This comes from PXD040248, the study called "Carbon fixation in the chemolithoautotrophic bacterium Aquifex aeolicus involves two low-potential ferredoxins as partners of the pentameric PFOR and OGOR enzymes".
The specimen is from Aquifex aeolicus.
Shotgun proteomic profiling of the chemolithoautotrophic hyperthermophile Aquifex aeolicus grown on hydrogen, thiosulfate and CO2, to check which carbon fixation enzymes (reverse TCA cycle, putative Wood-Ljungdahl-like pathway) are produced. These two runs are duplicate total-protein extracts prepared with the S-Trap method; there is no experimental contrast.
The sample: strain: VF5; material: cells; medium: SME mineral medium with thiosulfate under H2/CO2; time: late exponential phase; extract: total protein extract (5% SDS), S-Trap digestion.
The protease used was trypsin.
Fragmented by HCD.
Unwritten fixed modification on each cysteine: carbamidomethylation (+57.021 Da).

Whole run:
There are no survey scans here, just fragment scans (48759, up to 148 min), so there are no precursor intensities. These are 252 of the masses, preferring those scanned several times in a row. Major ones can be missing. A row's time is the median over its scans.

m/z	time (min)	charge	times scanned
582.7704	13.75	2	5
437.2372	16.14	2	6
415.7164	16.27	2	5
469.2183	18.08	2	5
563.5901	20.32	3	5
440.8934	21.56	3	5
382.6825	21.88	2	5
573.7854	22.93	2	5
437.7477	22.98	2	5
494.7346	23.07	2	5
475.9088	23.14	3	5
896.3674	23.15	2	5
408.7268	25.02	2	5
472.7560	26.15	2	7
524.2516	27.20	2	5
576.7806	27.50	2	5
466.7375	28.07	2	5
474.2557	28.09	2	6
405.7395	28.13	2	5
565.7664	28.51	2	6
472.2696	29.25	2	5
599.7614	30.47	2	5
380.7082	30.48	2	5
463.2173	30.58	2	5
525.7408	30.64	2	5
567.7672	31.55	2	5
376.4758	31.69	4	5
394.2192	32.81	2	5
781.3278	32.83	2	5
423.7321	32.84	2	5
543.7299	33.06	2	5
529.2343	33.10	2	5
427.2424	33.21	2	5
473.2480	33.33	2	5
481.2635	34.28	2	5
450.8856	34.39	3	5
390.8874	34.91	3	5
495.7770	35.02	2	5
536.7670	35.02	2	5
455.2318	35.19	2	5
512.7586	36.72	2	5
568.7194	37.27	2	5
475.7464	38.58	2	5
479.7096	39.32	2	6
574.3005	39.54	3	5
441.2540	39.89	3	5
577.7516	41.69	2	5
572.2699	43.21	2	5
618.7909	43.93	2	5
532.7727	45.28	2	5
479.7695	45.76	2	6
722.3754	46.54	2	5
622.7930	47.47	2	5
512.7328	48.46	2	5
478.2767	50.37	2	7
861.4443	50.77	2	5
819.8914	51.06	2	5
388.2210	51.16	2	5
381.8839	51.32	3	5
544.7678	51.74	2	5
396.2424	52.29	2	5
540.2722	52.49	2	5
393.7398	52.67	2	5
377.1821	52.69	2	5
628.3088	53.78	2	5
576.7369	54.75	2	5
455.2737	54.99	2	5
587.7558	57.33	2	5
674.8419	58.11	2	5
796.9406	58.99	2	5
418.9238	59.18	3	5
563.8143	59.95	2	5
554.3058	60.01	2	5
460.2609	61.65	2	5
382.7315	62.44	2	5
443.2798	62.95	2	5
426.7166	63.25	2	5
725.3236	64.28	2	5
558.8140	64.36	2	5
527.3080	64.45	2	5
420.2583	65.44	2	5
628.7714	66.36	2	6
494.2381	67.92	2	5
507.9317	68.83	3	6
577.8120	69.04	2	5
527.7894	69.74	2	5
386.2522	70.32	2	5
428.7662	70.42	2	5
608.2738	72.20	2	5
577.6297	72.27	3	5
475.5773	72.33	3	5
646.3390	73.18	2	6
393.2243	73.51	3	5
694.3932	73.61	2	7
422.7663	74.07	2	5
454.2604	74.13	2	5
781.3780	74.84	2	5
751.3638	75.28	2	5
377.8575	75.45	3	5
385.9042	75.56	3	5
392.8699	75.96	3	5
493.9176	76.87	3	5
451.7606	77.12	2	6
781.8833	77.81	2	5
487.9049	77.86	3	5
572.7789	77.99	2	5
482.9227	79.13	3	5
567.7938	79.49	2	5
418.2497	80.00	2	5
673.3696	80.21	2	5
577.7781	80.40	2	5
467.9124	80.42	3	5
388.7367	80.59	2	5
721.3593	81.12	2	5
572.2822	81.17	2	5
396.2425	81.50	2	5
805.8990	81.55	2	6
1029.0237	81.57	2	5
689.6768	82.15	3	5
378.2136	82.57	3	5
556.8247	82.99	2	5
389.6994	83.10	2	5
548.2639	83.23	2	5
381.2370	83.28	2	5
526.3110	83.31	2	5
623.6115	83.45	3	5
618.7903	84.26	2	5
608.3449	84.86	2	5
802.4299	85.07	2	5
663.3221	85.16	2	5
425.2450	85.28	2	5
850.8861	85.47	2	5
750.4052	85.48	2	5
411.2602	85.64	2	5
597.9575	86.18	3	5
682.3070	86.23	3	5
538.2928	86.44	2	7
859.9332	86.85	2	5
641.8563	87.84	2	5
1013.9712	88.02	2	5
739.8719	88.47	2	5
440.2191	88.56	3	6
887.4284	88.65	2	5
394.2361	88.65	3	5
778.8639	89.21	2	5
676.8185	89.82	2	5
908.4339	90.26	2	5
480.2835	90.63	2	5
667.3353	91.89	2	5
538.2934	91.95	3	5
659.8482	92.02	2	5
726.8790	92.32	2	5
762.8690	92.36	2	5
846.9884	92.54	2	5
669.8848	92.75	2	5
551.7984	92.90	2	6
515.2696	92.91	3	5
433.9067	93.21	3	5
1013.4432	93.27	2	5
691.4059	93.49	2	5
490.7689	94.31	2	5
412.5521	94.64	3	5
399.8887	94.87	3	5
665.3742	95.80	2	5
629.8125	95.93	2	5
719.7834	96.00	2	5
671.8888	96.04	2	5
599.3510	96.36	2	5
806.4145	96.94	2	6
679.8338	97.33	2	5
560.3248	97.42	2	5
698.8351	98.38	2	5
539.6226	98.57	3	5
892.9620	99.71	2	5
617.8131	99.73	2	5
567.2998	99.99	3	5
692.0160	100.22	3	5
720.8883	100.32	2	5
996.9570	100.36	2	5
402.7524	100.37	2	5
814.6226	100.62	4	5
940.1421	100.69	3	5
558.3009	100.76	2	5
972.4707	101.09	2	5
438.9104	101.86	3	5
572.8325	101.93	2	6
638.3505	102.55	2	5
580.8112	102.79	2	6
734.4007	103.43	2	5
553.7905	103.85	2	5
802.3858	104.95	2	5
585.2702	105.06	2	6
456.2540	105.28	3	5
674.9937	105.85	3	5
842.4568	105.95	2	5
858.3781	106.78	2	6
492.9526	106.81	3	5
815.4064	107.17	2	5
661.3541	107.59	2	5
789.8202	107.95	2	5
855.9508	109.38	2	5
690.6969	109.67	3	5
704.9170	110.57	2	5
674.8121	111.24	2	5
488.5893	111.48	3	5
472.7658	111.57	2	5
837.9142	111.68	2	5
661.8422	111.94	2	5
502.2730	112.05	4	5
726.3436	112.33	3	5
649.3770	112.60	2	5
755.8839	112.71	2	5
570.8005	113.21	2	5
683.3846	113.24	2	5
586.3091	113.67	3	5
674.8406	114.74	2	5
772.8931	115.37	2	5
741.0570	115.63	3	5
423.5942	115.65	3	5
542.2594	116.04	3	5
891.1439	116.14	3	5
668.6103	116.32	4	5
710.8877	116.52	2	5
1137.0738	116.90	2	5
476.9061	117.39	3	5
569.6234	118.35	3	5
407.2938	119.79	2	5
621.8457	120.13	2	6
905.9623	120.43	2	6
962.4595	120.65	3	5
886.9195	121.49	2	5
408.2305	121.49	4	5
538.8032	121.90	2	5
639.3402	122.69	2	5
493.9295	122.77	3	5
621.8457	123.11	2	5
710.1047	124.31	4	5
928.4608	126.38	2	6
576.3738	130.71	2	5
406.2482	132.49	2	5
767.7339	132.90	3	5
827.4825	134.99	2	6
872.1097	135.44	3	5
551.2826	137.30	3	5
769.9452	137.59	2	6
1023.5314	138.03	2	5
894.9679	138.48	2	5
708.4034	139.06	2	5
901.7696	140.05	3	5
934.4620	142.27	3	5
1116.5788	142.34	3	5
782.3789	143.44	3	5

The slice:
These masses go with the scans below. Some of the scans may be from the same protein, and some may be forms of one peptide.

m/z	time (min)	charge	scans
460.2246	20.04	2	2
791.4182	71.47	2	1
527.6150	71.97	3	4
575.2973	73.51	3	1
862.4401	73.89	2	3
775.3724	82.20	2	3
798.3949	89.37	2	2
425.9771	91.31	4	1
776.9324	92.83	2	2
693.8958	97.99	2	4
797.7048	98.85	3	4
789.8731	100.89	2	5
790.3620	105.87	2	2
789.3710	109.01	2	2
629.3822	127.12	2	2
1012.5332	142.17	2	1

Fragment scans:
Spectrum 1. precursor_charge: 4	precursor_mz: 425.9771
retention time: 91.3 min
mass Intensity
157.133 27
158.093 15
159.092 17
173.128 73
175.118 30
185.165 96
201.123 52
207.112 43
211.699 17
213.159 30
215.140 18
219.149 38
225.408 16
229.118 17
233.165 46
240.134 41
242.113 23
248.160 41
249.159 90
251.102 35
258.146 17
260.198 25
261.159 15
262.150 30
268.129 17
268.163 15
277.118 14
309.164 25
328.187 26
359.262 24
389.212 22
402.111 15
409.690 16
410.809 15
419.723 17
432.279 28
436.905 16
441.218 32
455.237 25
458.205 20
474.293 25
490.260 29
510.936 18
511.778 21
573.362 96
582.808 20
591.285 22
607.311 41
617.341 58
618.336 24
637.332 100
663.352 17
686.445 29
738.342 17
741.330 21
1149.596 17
Annotated peaks:
y1-NH3 158.093
y1 175.118
b3 268.163
y6^2+ 419.723
y3 441.218
y7^2+ 455.237
y13^3+ 510.936
y8^2+ 511.778
Proposed peptides:
1. GLPPNAELAFHIHER (fairly high)

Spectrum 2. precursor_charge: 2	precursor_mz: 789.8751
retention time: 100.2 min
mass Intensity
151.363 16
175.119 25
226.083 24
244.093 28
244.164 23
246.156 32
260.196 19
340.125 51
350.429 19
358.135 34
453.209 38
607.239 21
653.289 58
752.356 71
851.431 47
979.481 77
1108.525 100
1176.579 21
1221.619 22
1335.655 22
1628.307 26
Annotated peaks:
y1 175.119
b2-H2O 226.083
b2 244.093
y2 246.156
b3-H2O 340.125
b3 358.135
b4-H2O 453.209
y5 653.289
y6 752.356
y7 851.431
y8 979.481
y9 1108.525
y10 1221.619
y11 1335.655
Proposed peptides:
1. ENNLEQVVYEDAR (high)

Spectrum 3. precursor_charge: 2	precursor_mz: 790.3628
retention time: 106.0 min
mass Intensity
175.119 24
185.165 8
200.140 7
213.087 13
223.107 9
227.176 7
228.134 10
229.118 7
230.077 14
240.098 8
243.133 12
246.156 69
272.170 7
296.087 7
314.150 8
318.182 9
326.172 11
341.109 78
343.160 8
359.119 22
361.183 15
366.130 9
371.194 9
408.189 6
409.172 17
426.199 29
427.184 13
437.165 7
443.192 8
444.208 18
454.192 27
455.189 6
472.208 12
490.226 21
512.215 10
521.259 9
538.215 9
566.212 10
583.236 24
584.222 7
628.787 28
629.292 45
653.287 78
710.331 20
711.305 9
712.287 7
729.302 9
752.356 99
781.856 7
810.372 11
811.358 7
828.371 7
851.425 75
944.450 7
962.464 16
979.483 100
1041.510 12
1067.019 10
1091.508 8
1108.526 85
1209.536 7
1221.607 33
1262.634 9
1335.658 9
Compared with scan 2, this peptide measures about 0.98 Da heavier. Recurring here: that scan's y2, y5, y6, y7, y8, y9, y10 and y11. Moved by the same mass: scan 2's b3 to 359.119.
Annotated peaks:
y1 175.119
int(NL-CO) 200.140
int(NL) 228.134
int(N[+0.9840]N) 230.077
int(LE) 243.133
y2 246.156
b3-H2O 341.109
int(N[+0.9840]NL) 343.160
b3 359.119
y3 361.183
int(LEQ) 371.194
a4 444.208
b4-H2O 454.192
b4 472.208
y4 490.226
b5-H2O 583.236
b5-NH3 584.222
y5 653.287
b6 729.302
y6 752.356
p-NH3^2+ 781.856
b7 828.371
y7 851.425
y8-NH3 962.464
y8 979.483
y9-NH3 1091.508
y9 1108.526
y10 1221.607
y11 1335.658
Proposed peptides:
1. EN[+0.9840]NLEQVVYEDAR (fairly high)
2. ENN[+0.9840]LEQVVYEDAR (very low)
Localization is not certain.

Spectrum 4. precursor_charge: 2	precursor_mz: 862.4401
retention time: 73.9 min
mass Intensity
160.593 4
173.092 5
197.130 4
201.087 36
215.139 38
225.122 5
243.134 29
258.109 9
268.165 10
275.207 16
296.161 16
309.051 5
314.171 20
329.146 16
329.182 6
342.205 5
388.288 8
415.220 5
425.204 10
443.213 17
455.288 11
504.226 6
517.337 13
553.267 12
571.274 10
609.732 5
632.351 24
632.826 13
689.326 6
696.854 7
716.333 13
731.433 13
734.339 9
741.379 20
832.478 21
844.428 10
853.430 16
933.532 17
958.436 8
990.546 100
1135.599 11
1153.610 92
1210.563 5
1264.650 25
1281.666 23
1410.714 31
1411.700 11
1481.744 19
Annotated peaks:
int(AE-CO) 173.092
int(AE) 201.087
a2 215.139
b2-H2O 225.122
b2 243.134
int(EQ) 258.109
y2 275.207
b3-H2O 296.161
b3 314.171
int(AEQ) 329.146
y3 388.288
a4 415.220
b4-H2O 425.204
b4 443.213
y4 517.337
b5-H2O 553.267
b5 571.274
y5 632.351
y11-NH3^2+ 632.826
y12-H2O^2+ 696.854
b6-H2O 716.333
y6 731.433
b6 734.339
y13^2+ 741.379
y7 832.478
p-H2O^2+ 853.430
y8 933.532
y9 990.546
y10-H2O 1135.599
y10 1153.610
y11-NH3 1264.650
y11 1281.666
y12 1410.714
y13 1481.744
Proposed peptides:
1. ELAEQYGTTVDEIKK (high)

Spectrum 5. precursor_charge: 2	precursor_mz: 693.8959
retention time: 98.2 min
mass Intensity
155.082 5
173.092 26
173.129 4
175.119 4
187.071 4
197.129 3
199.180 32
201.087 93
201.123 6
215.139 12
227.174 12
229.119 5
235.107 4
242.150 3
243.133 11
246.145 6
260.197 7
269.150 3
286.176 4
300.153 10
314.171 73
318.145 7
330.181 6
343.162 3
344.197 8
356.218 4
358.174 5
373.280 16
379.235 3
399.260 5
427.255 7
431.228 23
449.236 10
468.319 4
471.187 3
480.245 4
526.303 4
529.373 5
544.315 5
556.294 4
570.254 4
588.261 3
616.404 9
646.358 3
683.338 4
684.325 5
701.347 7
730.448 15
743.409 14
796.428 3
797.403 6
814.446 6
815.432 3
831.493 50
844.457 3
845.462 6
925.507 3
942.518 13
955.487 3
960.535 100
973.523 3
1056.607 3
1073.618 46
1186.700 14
Annotated peaks:
a2 173.092
int(LI-CO) 199.180
b2 201.087
int(EL-CO) 215.139
int(LI) 227.174
int(EL) 243.133
y2 260.197
a3 286.176
b3 314.171
int(ELI) 356.218
int(NSGV) 358.174
y3 373.280
a4 399.260
b4 427.255
y5 529.373
b5 556.294
y6 616.404
y7 730.448
y8 831.493
y9-H2O 942.518
y9 960.535
y10 1073.618
y11 1186.700
Proposed peptides:
1. AELIETNSGVLIK (high)
Further peaks fit a co-eluting peptide: GEILQTPPPFSAK [z=2] - b2 187.071, b3 300.153, y6 646.358, y7 743.409, y8 844.457

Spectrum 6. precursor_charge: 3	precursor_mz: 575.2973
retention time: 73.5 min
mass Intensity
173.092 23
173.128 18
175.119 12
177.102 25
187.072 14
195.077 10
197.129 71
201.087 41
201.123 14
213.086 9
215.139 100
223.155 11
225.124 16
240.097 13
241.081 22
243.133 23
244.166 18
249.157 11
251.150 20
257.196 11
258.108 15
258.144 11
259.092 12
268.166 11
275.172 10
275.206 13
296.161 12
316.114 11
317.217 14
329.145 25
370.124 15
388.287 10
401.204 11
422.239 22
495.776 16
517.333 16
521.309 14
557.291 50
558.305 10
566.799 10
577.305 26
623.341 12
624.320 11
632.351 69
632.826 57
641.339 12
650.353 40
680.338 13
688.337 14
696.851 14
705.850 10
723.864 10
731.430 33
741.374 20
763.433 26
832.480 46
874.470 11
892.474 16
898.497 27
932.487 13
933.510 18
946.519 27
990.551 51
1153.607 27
Same neutral mass as scan 4, at another charge and at about the same time. The peaks in common include that scan's y3, y4, y5, y6, y7, y9, y10 and y13^2+.
Annotated peaks:
int(AE-CO) 173.092
int(TV-CO) 173.128
int(AE) 201.087
int(TV) 201.123
a2 215.139
b2-H2O 225.124
int(EQ-H2O) 240.097
b2 243.133
y2-H2O 257.196
int(EQ) 258.108
y2 275.206
b3-H2O 296.161
int(AEQ) 329.145
y3 388.287
y9^2+ 495.776
y4 517.333
y10^2+ 577.305
y5 632.351
y11-NH3^2+ 632.826
y11^2+ 641.339
y12-H2O^2+ 696.851
y12^2+ 705.850
y6 731.430
y13^2+ 741.374
y7 832.480
y8 933.510
y9 990.551
y10 1153.607
Proposed peptides:
1. ELAEQYGTTVDEIKK (high)
Further peaks fit a co-eluting peptide: EEEIEVFQK [z=2] - b2 259.092, y2 275.172, y3 422.239, y4 521.309, y6 763.433, y7 892.474

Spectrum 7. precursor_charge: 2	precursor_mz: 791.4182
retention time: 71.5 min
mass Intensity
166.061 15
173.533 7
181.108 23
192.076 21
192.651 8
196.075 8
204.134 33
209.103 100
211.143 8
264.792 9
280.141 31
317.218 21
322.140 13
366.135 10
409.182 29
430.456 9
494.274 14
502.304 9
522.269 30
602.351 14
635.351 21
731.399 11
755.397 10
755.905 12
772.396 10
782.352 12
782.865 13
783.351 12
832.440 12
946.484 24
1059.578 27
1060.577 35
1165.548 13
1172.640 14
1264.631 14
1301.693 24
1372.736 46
Annotated peaks:
a2 181.108
y2 204.134
b2 209.103
b3 280.141
y3 317.218
b4 409.182
a5 494.274
b5 522.269
y6 602.351
b6 635.351
y7 731.399
y14^2+ 755.397
y14^2+ isotope 755.905
y8 832.440
y9 946.484
y10 1059.578
y10 isotope 1060.577
b11 1165.548
y11 1172.640
b12 1264.631
y12 1301.693
y13 1372.736
Proposed peptides:
1. AHAELINTEGEVIGK isolated at M+1 (high)

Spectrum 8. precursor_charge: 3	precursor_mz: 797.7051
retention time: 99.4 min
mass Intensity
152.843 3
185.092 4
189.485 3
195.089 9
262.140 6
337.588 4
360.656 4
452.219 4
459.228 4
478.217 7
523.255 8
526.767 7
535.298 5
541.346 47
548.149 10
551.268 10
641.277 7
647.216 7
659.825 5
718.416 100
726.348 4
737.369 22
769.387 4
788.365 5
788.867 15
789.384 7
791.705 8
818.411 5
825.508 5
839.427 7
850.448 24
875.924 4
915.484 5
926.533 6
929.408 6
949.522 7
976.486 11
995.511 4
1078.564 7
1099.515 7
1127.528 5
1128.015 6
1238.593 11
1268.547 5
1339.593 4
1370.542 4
Annotated peaks:
b2 195.089
y2 262.140
y4 478.217
b10^2+ 526.767
b5 535.298
y5 641.277
p-H2O^3+ 791.705
b8 818.411
b17^2+ 875.924
b9 915.484
y21^2+ 1127.528
y11 1268.547
y12 1339.593
Proposed peptides:
1. HGLLNPEGPHAGDMPNIYTDDK (fairly high)

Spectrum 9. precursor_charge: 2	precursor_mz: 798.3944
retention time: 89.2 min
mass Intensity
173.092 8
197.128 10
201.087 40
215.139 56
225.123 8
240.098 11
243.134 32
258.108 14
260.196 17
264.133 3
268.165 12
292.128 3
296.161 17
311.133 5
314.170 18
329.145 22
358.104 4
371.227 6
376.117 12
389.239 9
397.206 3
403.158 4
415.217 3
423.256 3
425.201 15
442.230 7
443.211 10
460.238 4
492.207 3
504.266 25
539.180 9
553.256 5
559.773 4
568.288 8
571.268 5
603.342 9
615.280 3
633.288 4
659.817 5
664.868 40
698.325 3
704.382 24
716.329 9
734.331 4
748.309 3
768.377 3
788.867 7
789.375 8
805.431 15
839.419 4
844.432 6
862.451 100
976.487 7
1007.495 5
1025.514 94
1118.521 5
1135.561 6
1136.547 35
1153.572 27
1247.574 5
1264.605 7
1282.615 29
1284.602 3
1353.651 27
Against scan 4, the neutral mass is about 128.09 Da lighter. Shared peaks include scan 4's b2, b3, b4, b5 and b6. Shifted by that mass: scan 4's y3 to 260.196 (y2 here), y4 to 389.239 (y3 here), y5 to 504.266 (y4 here), y7 to 704.382 (y6 here), y8 to 805.431 (y7 here).
Annotated peaks:
int(AE-CO) 173.092
int(AE) 201.087
a2 215.139
b2-H2O 225.123
int(EQ-H2O) 240.098
b2 243.134
int(EQ) 258.108
y2 260.196
int(QY-CO) 264.133
int(QY) 292.128
b3-H2O 296.161
int(AEQ-H2O) 311.133
b3 314.170
int(AEQ) 329.145
y3-H2O 371.227
y3 389.239
a4 415.217
b4-H2O 425.201
int(LAEQ) 442.230
b4 443.211
int(AEQY) 492.207
y4 504.266
b5-H2O 553.256
y10-H2O^2+ 568.288
b5 571.268
y6 704.382
b6-H2O 716.329
b6 734.331
y7 805.431
y8-H2O 844.432
y8 862.451
y9-H2O 1007.495
y9 1025.514
y10-H2O 1135.561
y10-NH3 1136.547
y10 1153.572
y11-H2O 1264.605
y11 1282.615
y12 1353.651
Proposed peptides:
1. ELAEQYGTTVDEIK (high)

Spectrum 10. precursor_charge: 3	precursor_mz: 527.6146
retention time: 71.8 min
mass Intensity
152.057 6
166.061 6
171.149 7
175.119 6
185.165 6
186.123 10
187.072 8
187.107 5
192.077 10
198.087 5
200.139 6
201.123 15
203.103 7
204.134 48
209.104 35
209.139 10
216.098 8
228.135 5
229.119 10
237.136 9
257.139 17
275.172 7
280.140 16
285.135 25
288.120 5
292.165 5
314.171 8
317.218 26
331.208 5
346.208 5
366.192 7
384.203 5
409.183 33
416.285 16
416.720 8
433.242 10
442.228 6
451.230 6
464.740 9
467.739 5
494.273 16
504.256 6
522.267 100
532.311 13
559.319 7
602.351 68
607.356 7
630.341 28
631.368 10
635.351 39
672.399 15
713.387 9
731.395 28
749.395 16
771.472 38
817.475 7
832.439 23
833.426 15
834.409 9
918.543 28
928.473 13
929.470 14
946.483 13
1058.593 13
Annotated peaks:
y2-H2O 186.123
int(EG) 187.072
y2-NH3 187.107
int(NT-H2O) 198.087
int(IN-CO) 200.139
int(EV-CO) 201.123
y2 204.134
b2 209.104
int(NT) 216.098
int(IN) 228.135
int(EV) 229.119
b3 280.140
int(TEG) 288.120
int(AEL) 314.171
y3 317.218
b7-H2O^2+ 366.192
b4 409.183
y4 416.285
y8^2+ 416.720
int(HAEL) 451.230
y9-H2O^2+ 464.740
a5 494.273
b5-H2O 504.256
b5 522.267
y6 602.351
a6 607.356
b6 635.351
y7-H2O 713.387
y7 731.395
b7 749.395
y8 832.439
y9-H2O 928.473
y9-H2O isotope 929.470
y9 946.483
Proposed peptides:
1. AHAELINTEGEVIGK (high)
Further peaks fit a co-eluting peptide: HFVIVEGVR [z=2] - y1 175.119, b2 285.135, y3 331.208, b3 384.203, y5 559.319, y6 672.399, y7 771.472, y8 918.543

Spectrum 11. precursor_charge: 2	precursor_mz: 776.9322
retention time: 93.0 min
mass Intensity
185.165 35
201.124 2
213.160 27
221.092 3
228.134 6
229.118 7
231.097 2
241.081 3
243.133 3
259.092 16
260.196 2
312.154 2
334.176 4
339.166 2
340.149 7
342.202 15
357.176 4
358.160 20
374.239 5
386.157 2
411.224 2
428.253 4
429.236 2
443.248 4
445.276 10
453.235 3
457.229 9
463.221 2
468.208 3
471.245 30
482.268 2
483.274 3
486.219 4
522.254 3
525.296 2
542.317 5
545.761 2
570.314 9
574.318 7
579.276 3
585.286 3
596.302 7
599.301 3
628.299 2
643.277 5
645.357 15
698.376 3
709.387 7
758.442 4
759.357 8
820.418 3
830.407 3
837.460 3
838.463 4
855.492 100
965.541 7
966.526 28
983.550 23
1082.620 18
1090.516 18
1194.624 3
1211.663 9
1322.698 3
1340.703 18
Annotated peaks:
a2 185.165
int(VE-CO) 201.124
b2 213.160
int(VQ) 228.134
int(VE) 229.118
int(EE-CO) 231.097
int(EE-H2O) 241.081
int(EE) 259.092
y2 260.196
int(EVQ-H2O) 339.166
int(VEE-H2O) 340.149
b3 342.202
int(EVQ) 357.176
int(VEE) 358.160
y3 374.239
int(PIAE) 411.224
y8^2+ 428.253
a4 443.248
y4 445.276
b4-H2O 453.235
int(VEEV) 457.229
b4 471.245
y9-H2O^2+ 483.274
int(EEVQ) 486.219
a5 542.317
b5 570.314
y5 574.318
int(PIAEAN) 596.302
y6 645.357
b6 698.376
y7 758.442
y8-NH3 838.463
y8 855.492
y9-H2O 965.541
y9-NH3 966.526
y9 983.550
y10 1082.620
y11 1211.663
y12-H2O 1322.698
y12 1340.703
Proposed peptides:
1. IVEEVQPIAEANIK (high)
Further peaks fit a co-eluting peptide: YGLEPYAPVSDEGR [z=2] - b2 221.092, b3 334.176, b4 463.221, y7 759.357, y10 1090.516

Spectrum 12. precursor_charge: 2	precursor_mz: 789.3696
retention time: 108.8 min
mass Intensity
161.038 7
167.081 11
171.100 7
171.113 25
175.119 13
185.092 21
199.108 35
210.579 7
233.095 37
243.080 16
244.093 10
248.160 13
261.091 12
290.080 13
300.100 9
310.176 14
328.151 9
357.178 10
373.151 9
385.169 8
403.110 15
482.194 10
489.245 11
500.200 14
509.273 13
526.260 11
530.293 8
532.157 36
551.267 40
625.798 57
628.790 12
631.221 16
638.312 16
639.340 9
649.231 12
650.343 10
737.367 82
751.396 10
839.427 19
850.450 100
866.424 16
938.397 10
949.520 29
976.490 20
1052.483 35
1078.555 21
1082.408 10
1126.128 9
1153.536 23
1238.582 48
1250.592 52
Annotated peaks:
a2 171.113
b2 199.108
y2 310.176
b3 328.151
int(EPTG) 385.169
int(PTGED) 500.200
y4 509.273
y11^2+ 625.798
y5 638.312
y6 751.396
y7 866.424
y9 1052.483
y10 1153.536
y11 1250.592
Proposed peptides:
1. [+27.9949]-GIEPTGEDIEAQYK (medium)

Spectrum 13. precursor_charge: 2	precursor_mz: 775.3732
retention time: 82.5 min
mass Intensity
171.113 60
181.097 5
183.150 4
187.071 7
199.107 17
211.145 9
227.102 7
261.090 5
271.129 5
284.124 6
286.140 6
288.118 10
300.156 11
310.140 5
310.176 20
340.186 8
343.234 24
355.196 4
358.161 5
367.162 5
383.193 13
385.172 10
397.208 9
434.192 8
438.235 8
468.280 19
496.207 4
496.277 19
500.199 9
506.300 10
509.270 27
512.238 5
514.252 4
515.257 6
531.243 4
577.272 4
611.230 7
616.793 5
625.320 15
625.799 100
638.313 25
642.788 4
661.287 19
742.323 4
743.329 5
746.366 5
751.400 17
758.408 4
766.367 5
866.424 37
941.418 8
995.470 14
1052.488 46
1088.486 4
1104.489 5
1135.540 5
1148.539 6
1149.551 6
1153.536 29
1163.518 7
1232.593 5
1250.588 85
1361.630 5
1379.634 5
Annotated peaks:
b2 171.113
int(PT-H2O) 181.097
int(GE) 187.071
int(PT) 199.107
int(EP) 227.102
int(TGE) 288.118
b3 300.156
y2 310.176
int(IEP) 340.186
int(EDI) 358.161
int(EPTG) 385.172
b4 397.208
y3 438.235
int(PTGED) 500.199
y4 509.270
y10^2+ 577.272
y11-H2O^2+ 616.793
y11^2+ 625.799
y5 638.313
y6 751.400
p-H2O^2+ 766.367
y7 866.424
y8 995.470
y9 1052.488
y10 1153.536
y11 1250.588
y12-H2O 1361.630
y12 1379.634
Proposed peptides:
1. GIEPTGEDIEAQYK (high)

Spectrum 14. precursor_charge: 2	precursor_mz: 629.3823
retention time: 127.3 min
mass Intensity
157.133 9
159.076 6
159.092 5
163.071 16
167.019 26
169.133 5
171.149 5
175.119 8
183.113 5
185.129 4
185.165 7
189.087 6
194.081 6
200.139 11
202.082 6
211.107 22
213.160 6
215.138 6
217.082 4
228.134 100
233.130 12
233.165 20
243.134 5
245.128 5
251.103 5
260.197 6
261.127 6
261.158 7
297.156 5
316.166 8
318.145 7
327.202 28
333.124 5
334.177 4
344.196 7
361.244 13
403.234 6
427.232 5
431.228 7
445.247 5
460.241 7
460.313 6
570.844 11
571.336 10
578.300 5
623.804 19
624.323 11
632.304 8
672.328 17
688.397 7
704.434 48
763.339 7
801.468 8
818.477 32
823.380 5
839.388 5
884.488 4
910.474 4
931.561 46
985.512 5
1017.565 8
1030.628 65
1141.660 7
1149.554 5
Annotated peaks:
int(VL-CO) 185.165
a2 200.139
b2-NH3 211.107
int(VL) 213.160
int(TL) 215.138
b2 228.134
int(PF) 245.128
y2 260.197
b3 327.202
int(PFV) 344.196
y3 361.244
int(PFVT) 445.247
y4 460.313
y10-H2O^2+ 570.844
y10-NH3^2+ 571.336
y6 704.434
y7 818.477
y8 931.561
y9 1030.628
y10-NH3 1141.660
Proposed peptides:
1. VQVLNPFVTLK (high)

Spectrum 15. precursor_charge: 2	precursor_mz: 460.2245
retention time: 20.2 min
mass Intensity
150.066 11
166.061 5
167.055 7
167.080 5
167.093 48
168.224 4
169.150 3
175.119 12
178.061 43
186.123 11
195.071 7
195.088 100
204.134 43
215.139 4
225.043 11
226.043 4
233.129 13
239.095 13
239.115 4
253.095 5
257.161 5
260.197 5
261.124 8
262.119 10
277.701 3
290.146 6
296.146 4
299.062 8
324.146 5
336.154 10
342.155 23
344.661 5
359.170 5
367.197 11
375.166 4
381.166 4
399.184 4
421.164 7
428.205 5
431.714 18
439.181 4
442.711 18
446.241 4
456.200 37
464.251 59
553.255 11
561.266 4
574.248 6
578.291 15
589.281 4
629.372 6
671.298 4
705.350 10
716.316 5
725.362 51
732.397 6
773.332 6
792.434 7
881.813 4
Annotated peaks:
a2 167.093
y2-H2O 186.123
b2 195.088
y2 204.134
int(PY-CO) 233.129
int(PY) 261.124
int(FN) 262.119
b3-H2O 324.146
b3 342.155
int(FNP) 359.170
y3 367.197
int(NPY) 375.166
a4 428.205
y7^2+ 431.714
y4-H2O 446.241
b4 456.200
y4 464.251
b5 553.255
y5-NH3 561.266
y5 578.291
b6 716.316
y6 725.362
b7 773.332
Proposed peptides:
1. GHFNPYGK (high)

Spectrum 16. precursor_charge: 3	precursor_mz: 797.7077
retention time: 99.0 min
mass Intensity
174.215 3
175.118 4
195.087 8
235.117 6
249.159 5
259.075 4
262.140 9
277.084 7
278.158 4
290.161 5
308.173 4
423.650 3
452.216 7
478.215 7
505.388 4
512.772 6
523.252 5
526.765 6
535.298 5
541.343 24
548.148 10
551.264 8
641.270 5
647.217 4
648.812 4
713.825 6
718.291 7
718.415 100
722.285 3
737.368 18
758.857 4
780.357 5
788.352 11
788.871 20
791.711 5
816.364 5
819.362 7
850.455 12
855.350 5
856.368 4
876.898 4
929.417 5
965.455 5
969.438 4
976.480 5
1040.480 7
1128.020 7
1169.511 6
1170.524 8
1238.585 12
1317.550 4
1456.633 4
The same precursor as scan 8 and at about the same time. Shared peaks include that scan's b2, b5, b10^2+, y2, y4 and y5.
Annotated peaks:
b2 195.087
y2 262.140
b3-H2O 290.161
b3 308.173
y4 478.215
b10^2+ 526.765
b5 535.298
y5 641.270
b14^2+ 713.825
p-H2O^3+ 791.711
b16^2+ 819.362
y8 965.455
Proposed peptides:
1. HGLLNPEGPHAGDMPNIYTDDK (fairly high)

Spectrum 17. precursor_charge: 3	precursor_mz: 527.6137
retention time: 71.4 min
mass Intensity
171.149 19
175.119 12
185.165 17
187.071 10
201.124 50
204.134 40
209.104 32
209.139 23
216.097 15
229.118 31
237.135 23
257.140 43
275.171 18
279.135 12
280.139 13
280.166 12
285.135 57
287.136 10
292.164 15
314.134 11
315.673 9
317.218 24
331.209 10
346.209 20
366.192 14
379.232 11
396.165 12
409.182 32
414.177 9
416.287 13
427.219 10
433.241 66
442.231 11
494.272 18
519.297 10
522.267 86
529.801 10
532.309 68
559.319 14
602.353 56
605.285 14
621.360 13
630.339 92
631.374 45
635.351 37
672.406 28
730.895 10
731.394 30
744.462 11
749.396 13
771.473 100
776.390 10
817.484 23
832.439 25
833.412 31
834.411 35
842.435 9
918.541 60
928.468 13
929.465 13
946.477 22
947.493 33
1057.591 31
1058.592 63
Same precursor as scan 10 and at about the same time. Shared peaks include that scan's b7, y2, y3, y4, y6, y7, y8 and y9.
Annotated peaks:
y2 204.134
b2 209.104
b3 280.139
y3 317.218
b7-H2O^2+ 366.192
b4 409.182
y4 416.287
a5 494.272
b5 522.267
y6 602.353
b6 635.351
y7 731.394
b7 749.396
y8 832.439
b8-NH3 833.412
y9-H2O 928.468
y9-NH3 929.465
y9 946.477
Proposed peptides:
1. AHAELINTEGEVIGK (high)
Further peaks fit a co-eluting peptide: VEYKPSEIVVSAGAK [z=3] - b2 229.118, y3 275.171, y4 346.209, y5 433.241, y6 532.309, y7 631.374, y8 744.462, y11 1057.591

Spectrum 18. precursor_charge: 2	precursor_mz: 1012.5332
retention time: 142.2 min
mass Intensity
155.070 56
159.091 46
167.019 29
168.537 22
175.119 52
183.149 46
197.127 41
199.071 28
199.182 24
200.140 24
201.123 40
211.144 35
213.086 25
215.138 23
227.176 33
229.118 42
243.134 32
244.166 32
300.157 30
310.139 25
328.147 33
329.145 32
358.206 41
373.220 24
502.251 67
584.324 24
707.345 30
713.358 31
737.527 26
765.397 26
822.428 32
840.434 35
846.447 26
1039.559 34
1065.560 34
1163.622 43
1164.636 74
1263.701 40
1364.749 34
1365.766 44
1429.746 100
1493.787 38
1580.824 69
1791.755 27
Annotated peaks: none made
Proposed peptides: not identified

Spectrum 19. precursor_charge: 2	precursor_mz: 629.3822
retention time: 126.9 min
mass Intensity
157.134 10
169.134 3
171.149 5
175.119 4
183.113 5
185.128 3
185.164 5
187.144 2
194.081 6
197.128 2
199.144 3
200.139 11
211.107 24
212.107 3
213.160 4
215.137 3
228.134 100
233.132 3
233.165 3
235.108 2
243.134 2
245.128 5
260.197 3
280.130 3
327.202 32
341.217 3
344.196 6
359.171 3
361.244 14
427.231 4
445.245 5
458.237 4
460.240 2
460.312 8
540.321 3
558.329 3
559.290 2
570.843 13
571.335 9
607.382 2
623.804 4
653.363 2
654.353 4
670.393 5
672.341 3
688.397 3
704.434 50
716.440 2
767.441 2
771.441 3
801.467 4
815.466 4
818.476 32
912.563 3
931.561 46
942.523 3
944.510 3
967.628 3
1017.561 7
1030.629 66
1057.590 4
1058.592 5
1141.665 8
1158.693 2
The same precursor as scan 14 and at about the same time. Recurring here: scan 14's b3, y2, y3, y4, y6, y7, y8 and y9.
Annotated peaks:
int(VL-CO) 185.164
int(TL-CO) 187.144
int(TL-H2O) 197.128
a2 200.139
b2-NH3 211.107
int(VL) 213.160
int(TL) 215.137
b2 228.134
int(PF) 245.128
y2 260.197
b3 327.202
int(QVL) 341.217
int(PFV) 344.196
int(NPF) 359.171
y3 361.244
int(PFVT) 445.245
int(NPFV) 458.237
y4 460.312
int(PFVTL) 558.329
y10-H2O^2+ 570.843
y10-NH3^2+ 571.335
y5 607.382
y6 704.434
y7 818.476
y8 931.561
y9 1030.629
y10-NH3 1141.665
y10 1158.693
Proposed peptides:
1. VQVLNPFVTLK (high)

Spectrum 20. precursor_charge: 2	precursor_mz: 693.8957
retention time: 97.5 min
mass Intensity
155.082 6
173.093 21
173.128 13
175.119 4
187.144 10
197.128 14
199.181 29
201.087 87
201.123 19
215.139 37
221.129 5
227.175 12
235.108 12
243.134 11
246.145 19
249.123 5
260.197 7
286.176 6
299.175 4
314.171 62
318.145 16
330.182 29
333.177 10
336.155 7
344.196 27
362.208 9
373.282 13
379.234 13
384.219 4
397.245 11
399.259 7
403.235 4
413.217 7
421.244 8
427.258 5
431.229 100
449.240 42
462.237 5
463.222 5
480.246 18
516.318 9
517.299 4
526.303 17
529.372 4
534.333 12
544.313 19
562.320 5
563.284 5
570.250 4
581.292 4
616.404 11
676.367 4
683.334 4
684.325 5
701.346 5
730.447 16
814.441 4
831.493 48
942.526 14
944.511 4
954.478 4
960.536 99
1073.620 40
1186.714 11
Same precursor as scan 5. Recurring here: scan 5's y3, y5, y6, y7, y8, y9, y10 and y11.
Annotated peaks:
a2 173.093
int(LI-CO) 199.181
b2 201.087
int(EL-CO) 215.139
int(LI) 227.175
int(EL) 243.134
y2 260.197
a3 286.176
b3 314.171
y3 373.282
a4 399.259
b4 427.258
y5 529.372
y6 616.404
y7 730.447
y8 831.493
y9-H2O 942.526
y9 960.536
y10 1073.620
y11 1186.714
Proposed peptides:
1. AELIETNSGVLIK (high)

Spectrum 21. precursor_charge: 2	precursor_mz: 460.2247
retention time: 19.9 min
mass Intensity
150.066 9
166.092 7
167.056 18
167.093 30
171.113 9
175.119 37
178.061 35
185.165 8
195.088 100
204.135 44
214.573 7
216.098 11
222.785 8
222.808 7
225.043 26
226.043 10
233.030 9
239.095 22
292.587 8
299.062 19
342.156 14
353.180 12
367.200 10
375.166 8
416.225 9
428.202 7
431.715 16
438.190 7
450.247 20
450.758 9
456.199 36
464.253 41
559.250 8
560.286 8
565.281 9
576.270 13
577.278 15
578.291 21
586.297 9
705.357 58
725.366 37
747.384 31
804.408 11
The same precursor as scan 15 and at about the same time. The peaks in common include scan 15's b3, b4, y2, y3, y4, y5, y6 and y7^2+.
Annotated peaks:
a2 167.093
b2 195.088
y2 204.135
b3 342.156
y3 367.200
int(NPY) 375.166
a4 428.202
y7^2+ 431.715
b4-H2O 438.190
b4 456.199
y4 464.253
y5 578.291
y6 725.366
Proposed peptides:
1. GHFNPYGK (high)

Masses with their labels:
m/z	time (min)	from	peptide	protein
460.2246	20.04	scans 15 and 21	GHFNPYGK	sodC2
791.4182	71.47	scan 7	AHAELINTEGEVIGK isolated at M+1	sodC2
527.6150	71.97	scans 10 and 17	AHAELINTEGEVIGK	sodC2
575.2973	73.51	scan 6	ELAEQYGTTVDEIKK	tig
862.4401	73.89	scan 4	ELAEQYGTTVDEIKK	tig
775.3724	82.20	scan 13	GIEPTGEDIEAQYK	tig
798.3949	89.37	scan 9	ELAEQYGTTVDEIK	tig
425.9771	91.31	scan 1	GLPPNAELAFHIHER	sodC2
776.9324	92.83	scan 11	IVEEVQPIAEANIK	tig
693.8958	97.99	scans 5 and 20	AELIETNSGVLIK	sodC2
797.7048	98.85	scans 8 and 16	HGLLNPEGPHAGDMPNIYTDDK	sodC2
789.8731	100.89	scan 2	ENNLEQVVYEDAR	tig
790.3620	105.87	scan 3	EN[+0.9840]NLEQVVYEDAR (site uncertain)	tig
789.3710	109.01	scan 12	[+27.9949]-GIEPTGEDIEAQYK (uncertain)	tig, if the peptide is right
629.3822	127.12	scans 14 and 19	VQVLNPFVTLK	sodC2 (or a close relative)
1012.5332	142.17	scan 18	unassigned	-

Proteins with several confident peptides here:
- Scans 1, 5, 7, 8, 10, 14, 15, 16, 17, 19, 20 and 21: 6 peptides of Superoxide dismutase [Cu-Zn] 2 (sodC2, O66602). These scans cover residues 25-52, 57-71, 84-91, 93-114 and 119-129 of its 171 residues. 1 of the peptides could also come from a close relative.
- Scans 2, 3, 4, 6, 9, 11 and 13: 5 peptides of Trigger factor (tig, O67358). These scans cover residues 368-381, 394-422 and 426-438 of its 478 residues. Scan 12 may belong here too.